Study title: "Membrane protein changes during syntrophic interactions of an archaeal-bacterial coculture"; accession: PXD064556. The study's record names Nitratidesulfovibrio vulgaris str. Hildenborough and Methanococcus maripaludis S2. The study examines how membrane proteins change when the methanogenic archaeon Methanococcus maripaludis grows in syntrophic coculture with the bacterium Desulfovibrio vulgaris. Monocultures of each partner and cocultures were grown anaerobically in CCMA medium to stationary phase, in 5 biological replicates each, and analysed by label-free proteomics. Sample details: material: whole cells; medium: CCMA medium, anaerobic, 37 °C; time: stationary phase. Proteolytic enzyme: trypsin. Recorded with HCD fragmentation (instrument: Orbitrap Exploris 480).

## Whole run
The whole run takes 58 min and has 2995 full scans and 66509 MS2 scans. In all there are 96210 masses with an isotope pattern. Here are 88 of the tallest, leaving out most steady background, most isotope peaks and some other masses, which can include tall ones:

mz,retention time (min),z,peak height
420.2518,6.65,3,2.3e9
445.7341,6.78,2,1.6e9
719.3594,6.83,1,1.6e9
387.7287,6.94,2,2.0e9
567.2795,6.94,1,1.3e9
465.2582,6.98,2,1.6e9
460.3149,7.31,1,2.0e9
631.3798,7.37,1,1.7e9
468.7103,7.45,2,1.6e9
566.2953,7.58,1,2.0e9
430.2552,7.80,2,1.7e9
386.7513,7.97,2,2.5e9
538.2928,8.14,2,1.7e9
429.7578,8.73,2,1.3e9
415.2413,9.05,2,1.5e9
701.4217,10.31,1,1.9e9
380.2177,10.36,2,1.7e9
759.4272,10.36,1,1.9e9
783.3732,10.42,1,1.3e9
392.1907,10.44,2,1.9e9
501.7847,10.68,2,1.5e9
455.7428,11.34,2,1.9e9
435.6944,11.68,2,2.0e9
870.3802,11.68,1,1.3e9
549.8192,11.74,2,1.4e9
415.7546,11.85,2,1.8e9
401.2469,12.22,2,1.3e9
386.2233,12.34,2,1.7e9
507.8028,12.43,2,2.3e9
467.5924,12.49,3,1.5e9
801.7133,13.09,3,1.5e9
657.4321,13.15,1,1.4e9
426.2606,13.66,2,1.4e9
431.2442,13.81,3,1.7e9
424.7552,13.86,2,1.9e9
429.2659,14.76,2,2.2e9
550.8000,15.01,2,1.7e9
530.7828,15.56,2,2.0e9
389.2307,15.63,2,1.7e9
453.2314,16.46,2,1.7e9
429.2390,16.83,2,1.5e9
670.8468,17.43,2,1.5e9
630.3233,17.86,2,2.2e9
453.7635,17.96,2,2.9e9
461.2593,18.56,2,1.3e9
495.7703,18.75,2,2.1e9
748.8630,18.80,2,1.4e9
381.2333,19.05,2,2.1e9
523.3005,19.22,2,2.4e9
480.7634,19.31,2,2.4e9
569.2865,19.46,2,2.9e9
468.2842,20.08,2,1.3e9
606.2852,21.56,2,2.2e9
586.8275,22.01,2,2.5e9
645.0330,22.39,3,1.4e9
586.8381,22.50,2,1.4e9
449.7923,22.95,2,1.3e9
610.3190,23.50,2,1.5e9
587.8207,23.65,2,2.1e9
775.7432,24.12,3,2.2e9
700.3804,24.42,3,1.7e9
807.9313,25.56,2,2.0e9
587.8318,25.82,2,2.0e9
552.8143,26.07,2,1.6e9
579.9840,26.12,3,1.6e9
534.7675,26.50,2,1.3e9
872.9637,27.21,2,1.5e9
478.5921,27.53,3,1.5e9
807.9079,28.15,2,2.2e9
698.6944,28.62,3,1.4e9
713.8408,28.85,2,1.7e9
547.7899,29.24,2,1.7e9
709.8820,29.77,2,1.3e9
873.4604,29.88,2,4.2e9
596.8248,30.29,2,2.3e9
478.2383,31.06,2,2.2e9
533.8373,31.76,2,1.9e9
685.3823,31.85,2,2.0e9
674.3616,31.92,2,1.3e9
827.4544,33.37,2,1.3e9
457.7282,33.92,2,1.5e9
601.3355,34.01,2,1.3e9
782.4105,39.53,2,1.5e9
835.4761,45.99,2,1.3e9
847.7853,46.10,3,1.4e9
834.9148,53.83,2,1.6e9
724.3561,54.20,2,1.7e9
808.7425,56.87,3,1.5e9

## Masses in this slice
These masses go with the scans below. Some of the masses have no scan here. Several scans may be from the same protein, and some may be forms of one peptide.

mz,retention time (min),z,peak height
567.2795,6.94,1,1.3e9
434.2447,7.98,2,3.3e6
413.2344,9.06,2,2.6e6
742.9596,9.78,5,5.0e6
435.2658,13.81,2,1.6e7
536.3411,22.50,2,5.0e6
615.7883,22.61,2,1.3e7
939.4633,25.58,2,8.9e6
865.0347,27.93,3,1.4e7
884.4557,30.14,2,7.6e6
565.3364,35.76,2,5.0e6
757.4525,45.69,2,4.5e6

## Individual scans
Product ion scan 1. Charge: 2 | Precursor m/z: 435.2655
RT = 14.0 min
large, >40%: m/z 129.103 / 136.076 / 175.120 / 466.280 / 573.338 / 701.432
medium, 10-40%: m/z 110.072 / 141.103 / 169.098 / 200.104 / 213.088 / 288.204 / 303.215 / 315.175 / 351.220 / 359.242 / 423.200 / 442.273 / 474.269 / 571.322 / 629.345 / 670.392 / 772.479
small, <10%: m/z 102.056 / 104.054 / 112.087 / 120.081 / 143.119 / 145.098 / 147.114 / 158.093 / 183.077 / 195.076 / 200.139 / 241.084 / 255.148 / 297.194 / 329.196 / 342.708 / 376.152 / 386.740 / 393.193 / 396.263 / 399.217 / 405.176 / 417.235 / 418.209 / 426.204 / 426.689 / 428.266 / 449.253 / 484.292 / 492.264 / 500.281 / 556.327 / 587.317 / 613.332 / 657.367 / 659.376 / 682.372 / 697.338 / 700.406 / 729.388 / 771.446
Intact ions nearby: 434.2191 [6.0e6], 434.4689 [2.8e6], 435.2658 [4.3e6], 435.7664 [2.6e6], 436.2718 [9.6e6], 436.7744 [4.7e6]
Interpreted peaks: no ion series assigned
Putative peptide: none found

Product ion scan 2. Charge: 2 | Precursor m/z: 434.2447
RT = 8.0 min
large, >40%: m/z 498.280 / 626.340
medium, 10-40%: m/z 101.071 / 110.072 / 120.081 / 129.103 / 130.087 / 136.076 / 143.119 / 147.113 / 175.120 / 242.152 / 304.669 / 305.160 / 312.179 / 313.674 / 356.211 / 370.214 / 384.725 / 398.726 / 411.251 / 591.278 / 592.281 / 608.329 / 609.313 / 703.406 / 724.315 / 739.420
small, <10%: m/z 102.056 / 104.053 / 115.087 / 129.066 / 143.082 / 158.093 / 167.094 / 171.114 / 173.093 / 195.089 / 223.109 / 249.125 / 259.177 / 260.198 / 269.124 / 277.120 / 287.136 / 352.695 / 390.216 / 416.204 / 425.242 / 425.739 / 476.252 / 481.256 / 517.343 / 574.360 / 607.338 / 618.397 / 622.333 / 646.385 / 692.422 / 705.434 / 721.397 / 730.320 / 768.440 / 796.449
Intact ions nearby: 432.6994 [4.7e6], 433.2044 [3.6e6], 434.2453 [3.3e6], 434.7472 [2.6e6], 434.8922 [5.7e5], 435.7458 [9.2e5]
Interpreted peaks: a2 = 101.07 | imm H = 110.07 | b2 = 129.07 | GI-CO internal = 143.12 | y1-NH3 = 158.09 | GI internal = 171.11 | y1 = 175.12 | b3 = 242.15 | y5-H2O 2+ = 304.67 | y5-NH3 2+ = 305.16 | y2 = 312.18 | y5 2+ = 313.67 | b4 = 370.21 | y7-NH3 2+ = 390.22 | y7 2+ = 398.73 | y3 = 411.25 | prec-H2O 2+ = 425.24 | prec-H2O 2+ isotope = 425.74 | y4-NH3 = 481.26 | y4 = 498.28 | y5-H2O = 608.33 | y5-NH3 = 609.31 | y5 = 626.34 | y6 = 739.42 | y7 = 796.45
Putative peptide: AGIQSVHR [0.99]
From: Putative glutamine transport system permease protein GlnP (DVU_0967, Q72DG2, Nitratidesulfovibrio vulgaris)

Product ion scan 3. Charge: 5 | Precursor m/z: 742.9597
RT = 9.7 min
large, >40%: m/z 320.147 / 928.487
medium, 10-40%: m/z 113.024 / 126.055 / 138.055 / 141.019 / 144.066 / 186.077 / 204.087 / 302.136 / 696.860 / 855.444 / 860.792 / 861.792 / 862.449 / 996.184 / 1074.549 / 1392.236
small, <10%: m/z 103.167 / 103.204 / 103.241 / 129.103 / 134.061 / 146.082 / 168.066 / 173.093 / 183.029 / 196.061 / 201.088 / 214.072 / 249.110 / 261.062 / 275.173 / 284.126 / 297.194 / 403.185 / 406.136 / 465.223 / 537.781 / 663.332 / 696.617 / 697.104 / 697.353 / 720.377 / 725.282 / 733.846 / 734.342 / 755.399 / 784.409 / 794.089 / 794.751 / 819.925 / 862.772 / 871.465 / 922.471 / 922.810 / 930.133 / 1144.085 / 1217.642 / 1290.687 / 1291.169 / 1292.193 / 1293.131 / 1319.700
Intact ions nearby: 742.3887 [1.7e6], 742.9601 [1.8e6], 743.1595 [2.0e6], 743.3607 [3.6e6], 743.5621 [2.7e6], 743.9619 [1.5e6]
Interpreted peaks: no ion series assigned
Putative peptide: unidentified

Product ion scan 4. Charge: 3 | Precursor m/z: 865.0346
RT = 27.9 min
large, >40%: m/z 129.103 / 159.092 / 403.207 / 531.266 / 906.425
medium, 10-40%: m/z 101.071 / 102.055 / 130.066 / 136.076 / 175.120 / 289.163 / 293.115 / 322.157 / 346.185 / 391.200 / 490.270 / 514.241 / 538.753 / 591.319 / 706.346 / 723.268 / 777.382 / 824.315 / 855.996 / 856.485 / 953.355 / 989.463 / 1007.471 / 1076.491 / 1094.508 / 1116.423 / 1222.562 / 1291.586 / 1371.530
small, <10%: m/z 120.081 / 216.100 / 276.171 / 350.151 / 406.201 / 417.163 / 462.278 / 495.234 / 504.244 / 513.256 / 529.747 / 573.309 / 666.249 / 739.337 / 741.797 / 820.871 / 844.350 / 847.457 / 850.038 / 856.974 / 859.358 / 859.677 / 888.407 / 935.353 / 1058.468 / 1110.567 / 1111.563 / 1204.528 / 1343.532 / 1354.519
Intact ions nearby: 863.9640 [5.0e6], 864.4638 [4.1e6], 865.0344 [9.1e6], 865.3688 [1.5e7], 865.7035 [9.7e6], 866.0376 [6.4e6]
Interpreted peaks: no ion series assigned
Putative peptide: no confident match

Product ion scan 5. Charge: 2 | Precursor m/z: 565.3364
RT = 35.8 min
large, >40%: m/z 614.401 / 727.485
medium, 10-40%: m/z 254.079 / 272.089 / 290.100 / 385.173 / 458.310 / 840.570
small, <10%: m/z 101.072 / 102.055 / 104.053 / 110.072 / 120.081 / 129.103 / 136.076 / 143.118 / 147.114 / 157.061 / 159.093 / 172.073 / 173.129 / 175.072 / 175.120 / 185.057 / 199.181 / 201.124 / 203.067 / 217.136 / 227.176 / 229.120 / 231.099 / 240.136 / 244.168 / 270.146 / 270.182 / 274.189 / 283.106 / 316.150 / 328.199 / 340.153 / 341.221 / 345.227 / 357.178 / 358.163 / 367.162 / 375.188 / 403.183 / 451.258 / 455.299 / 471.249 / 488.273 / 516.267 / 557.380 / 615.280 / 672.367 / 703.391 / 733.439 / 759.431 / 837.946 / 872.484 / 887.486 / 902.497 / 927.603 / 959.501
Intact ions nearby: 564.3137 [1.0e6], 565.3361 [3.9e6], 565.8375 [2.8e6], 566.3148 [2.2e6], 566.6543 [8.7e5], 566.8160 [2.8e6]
Interpreted peaks: SL-CO internal = 173.13 | a2 = 175.07 | y1 = 175.12 | b2-H2O = 185.06 | LL-CO internal = 199.18 | SL internal = 201.12 | b2 = 203.07 | LL internal = 227.18 | LGV internal = 270.18 | b3-H2O = 272.09 | y2 = 274.19 | b3 = 290.10 | y3-NH3 = 328.20 | GVIA internal = 341.22 | y3 = 345.23 | a4 = 375.19 | b4-H2O = 385.17 | b4 = 403.18 | y9-H2O 2+ = 455.30 | y4 = 458.31 | a5 = 488.27 | b5 = 516.27 | y5 = 557.38 | y6 = 614.40 | y7 = 727.49 | y8 = 840.57 | y9 = 927.60
Putative peptide: DSSLLGVIAVR [0.99]
From: Putative glutamine transport system permease protein GlnP (DVU_0967, Q72DG2, Nitratidesulfovibrio vulgaris)

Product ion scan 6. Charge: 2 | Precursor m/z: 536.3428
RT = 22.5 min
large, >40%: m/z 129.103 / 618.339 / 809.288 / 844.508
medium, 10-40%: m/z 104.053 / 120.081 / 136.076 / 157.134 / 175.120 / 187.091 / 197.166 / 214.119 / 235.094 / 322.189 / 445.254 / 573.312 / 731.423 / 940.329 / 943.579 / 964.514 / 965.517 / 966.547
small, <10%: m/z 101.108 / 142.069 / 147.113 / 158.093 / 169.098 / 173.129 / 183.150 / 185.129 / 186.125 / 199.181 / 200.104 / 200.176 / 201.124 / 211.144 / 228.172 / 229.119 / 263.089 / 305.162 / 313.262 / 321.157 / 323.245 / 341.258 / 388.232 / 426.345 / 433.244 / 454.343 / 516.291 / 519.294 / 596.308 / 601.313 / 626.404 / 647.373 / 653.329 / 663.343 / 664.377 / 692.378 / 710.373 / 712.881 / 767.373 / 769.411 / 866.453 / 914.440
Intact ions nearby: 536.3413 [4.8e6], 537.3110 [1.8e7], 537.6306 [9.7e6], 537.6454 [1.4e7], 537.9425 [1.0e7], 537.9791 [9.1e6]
Interpreted peaks: a1 = 101.11 | imm F = 120.08 | y1-NH3 = 158.09 | y1 = 175.12 | a2 = 200.18 | b2-NH3 = 211.14 | b2 = 228.17 | y2-NH3 = 305.16 | a3 = 313.26 | y2 = 322.19 | b3-H2O = 323.25 | b3 = 341.26 | a4 = 426.35 | b4 = 454.34 | y5-NH3 = 601.31 | y5 = 618.34 | y6 = 731.42 | y7 = 844.51 | y8 = 943.58
Putative peptide: KVILPQAFR [0.99]
From: Putative glutamine transport system permease protein GlnP (DVU_0967, Q72DG2, Nitratidesulfovibrio vulgaris)

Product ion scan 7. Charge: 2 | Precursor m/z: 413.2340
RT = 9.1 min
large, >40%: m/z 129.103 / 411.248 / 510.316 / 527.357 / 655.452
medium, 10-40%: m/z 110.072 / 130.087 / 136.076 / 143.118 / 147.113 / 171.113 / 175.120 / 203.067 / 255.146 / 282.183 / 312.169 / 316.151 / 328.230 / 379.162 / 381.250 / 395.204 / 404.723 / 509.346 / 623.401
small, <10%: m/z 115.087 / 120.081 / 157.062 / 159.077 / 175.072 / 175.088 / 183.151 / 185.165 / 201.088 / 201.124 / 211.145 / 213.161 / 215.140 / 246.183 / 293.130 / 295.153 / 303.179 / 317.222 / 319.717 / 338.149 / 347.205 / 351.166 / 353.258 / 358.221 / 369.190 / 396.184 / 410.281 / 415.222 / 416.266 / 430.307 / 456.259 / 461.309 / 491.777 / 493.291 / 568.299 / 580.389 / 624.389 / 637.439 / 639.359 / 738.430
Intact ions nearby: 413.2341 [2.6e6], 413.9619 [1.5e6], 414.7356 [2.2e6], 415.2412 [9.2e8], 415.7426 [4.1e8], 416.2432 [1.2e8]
Interpreted peaks: imm H = 110.07 | a2 = 175.07 | y1 = 175.12 | b2 = 203.07 | y2-NH3 = 295.15 | b3 = 316.15 | prec-NH3 2+ = 404.72 | y3 = 411.25 | b4 = 415.22 | y4-NH3 = 493.29 | y4 = 510.32 | y5 = 623.40 | y6 = 738.43
Putative peptide: SDIVVHR [0.99]
From: Radical SAM protein, TIGR01212 family (DVU_0790, Q72DY9, Nitratidesulfovibrio vulgaris)

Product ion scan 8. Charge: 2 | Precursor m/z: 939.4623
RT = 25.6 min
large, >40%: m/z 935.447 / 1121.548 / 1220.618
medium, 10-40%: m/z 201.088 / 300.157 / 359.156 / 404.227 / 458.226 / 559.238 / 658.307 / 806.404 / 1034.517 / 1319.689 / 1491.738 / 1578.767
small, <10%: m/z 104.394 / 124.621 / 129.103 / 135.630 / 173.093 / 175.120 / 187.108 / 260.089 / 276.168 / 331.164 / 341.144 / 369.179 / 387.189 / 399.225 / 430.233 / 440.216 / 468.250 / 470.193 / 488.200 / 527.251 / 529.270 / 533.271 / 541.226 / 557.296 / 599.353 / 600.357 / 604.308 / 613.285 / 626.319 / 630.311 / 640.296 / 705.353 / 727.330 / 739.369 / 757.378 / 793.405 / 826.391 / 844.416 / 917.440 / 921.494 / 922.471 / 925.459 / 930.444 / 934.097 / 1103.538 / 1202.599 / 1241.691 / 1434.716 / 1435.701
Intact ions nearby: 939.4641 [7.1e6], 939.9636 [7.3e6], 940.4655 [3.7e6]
Interpreted peaks: a2 = 173.09 | y1 = 175.12 | VS internal = 187.11 | b2 = 201.09 | SGD internal = 260.09 | y2 = 276.17 | b3 = 300.16 | VSGD internal = 359.16 | b4-H2O = 369.18 | b4 = 387.19 | y4 = 404.23 | y5 = 533.27 | b6-H2O = 541.23 | b6 = 559.24 | y6 = 604.31 | a7 = 630.31 | b7-H2O = 640.30 | b7 = 658.31 | y7 = 705.35 | b8-H2O = 739.37 | b8 = 757.38 | y8 = 806.40 | b9-H2O = 826.39 | b9 = 844.42 | y9-H2O = 917.44 | b10-H2O = 925.46 | y9 = 935.45 | y10 = 1034.52 | y11-H2O = 1103.54 | y11 = 1121.55 | y12-H2O = 1202.60 | y12 = 1220.62 | y13 = 1319.69 | y14 = 1434.72 | y15 = 1491.74 | y16 = 1578.77
Putative peptide: AEVSGDVVSVETTAEGATR [0.99]
From: Putative glutamine transport system permease protein GlnP (DVU_0967, Q72DG2, Nitratidesulfovibrio vulgaris)

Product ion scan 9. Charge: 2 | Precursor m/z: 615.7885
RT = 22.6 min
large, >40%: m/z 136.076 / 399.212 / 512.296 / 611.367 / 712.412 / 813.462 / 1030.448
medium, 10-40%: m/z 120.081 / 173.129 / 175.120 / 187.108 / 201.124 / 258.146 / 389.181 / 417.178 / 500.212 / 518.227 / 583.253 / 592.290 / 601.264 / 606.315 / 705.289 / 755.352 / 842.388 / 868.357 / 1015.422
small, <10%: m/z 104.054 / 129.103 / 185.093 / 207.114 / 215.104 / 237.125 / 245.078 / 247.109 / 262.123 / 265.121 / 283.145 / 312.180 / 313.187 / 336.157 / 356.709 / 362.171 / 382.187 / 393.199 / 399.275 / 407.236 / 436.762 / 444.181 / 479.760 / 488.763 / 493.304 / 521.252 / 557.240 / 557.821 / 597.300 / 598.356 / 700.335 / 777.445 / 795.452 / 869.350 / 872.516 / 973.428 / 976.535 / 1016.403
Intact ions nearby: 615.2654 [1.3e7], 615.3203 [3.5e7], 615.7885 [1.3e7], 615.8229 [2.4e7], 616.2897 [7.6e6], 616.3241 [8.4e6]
Interpreted peaks: imm M = 104.05 | imm Y = 136.08 | a2 = 173.13 | y1 = 175.12 | b2 = 201.12 | b3 = 258.15 | y4 = 521.25 | y5 = 592.29 | y6 = 755.35 | y7 = 842.39 | y8 = 973.43 | y9 = 1030.45
Putative peptide: SLGMSYAQSMR [0.99]
From: Putative glutamine transport system permease protein GlnP (DVU_0967, Q72DG2, Nitratidesulfovibrio vulgaris)

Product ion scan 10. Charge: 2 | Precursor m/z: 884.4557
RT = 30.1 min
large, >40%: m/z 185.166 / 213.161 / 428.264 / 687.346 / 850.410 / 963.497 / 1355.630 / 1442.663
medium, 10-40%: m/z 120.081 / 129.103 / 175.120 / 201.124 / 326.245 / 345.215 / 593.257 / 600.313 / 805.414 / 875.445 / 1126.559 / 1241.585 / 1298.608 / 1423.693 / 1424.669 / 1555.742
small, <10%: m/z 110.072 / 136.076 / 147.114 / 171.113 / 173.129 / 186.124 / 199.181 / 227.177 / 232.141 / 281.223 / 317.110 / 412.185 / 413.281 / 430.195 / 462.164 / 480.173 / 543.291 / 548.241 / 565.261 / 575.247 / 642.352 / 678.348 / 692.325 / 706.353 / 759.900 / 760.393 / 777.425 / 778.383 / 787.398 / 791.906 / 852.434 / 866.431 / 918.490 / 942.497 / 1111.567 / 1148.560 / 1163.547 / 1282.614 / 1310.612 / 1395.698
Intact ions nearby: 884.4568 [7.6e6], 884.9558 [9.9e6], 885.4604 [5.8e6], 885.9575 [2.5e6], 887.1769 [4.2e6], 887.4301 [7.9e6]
Interpreted peaks: imm Y = 136.08 | IS-CO internal = 173.13 | y1 = 175.12 | a2 = 185.17 | LI-CO internal = 199.18 | IS internal = 201.12 | b2 = 213.16 | LI internal = 227.18 | y2 = 232.14 | SGGD internal = 317.11 | b3 = 326.25 | b4 = 413.28 | y4 = 428.26 | y5 = 543.29 | y6 = 600.31 | b7 = 642.35 | y7 = 687.35 | y15 2+ = 778.38 | b8-H2O = 787.40 | b8 = 805.41 | y8 = 850.41 | prec-H2O 2+ = 875.45 | b9 = 918.49 | y9 = 963.50 | y10 = 1126.56 | y11 = 1241.59 | y12 = 1298.61 | y13 = 1355.63 | y14 = 1442.66 | y15 = 1555.74
Putative peptide: VLISGGDYIYSGDPVGR [0.99]
From: Putative glutamine transport system permease protein GlnP (DVU_0967, Q72DG2, Nitratidesulfovibrio vulgaris)

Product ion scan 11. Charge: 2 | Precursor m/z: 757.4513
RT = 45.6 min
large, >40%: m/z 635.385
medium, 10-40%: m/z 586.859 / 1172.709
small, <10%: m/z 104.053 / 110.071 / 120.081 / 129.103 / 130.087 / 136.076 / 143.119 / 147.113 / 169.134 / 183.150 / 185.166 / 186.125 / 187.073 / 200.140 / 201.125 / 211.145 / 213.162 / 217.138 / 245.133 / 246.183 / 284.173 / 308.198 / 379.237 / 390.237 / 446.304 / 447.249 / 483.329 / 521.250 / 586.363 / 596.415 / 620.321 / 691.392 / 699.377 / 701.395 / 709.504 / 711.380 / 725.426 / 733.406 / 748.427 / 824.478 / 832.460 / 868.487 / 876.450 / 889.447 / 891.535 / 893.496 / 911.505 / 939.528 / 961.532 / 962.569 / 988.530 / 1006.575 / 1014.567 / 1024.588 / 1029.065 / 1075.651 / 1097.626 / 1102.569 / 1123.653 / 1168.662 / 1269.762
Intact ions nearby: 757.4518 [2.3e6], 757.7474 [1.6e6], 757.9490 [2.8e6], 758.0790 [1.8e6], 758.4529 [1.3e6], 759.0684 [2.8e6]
Interpreted peaks: imm M = 104.05 | imm F = 120.08 | y1-H2O = 129.10 | y1-NH3 = 130.09 | y1 = 147.11 | PL-CO internal = 183.15 | LV-CO internal = 185.17 | IS internal = 201.13 | PL internal = 211.15 | LV internal = 213.16 | a2 = 217.14 | b2 = 245.13 | y2 = 246.18 | PPL internal = 308.20 | PPLA internal = 379.24 | y4 = 446.30 | y11 2+ = 586.86 | y12 2+ = 635.39 | y8 = 891.54 | y9 = 962.57 | y10 = 1075.65 | y11 = 1172.71 | y12 = 1269.76
Putative peptide: IMPPLAGQFISLVK [0.99]
From: Putative glutamine transport system permease protein GlnP (DVU_0967, Q72DG2, Nitratidesulfovibrio vulgaris)

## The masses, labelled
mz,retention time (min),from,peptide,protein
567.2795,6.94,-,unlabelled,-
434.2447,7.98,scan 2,AGIQSVHR,Putative glutamine transport system permease protein GlnP (Q72DG2)
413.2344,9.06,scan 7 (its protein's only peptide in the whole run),SDIVVHR,"Radical SAM protein, TIGR01212 family (Q72DY9) (rests on one peptide)"
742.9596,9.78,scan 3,unlabelled,-
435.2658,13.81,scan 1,unlabelled,-
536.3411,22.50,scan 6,KVILPQAFR,Putative glutamine transport system permease protein GlnP (Q72DG2)
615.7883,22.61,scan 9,SLGMSYAQSMR,Putative glutamine transport system permease protein GlnP (Q72DG2)
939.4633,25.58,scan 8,AEVSGDVVSVETTAEGATR,Putative glutamine transport system permease protein GlnP (Q72DG2)
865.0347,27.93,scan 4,unlabelled,-
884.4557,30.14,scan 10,VLISGGDYIYSGDPVGR,Putative glutamine transport system permease protein GlnP (Q72DG2)
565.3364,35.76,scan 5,DSSLLGVIAVR,Putative glutamine transport system permease protein GlnP (Q72DG2)
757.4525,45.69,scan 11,IMPPLAGQFISLVK,Putative glutamine transport system permease protein GlnP (Q72DG2)

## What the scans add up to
- Scans 2, 5, 6, 8, 9, 10 and 11: 7 peptides of Putative glutamine transport system permease protein GlnP (DVU_0967, Q72DG2, Nitratidesulfovibrio vulgaris). These scans cover residues 64-82, 102-118, 230-237, 245-264 and 266-290 of its 337 residues.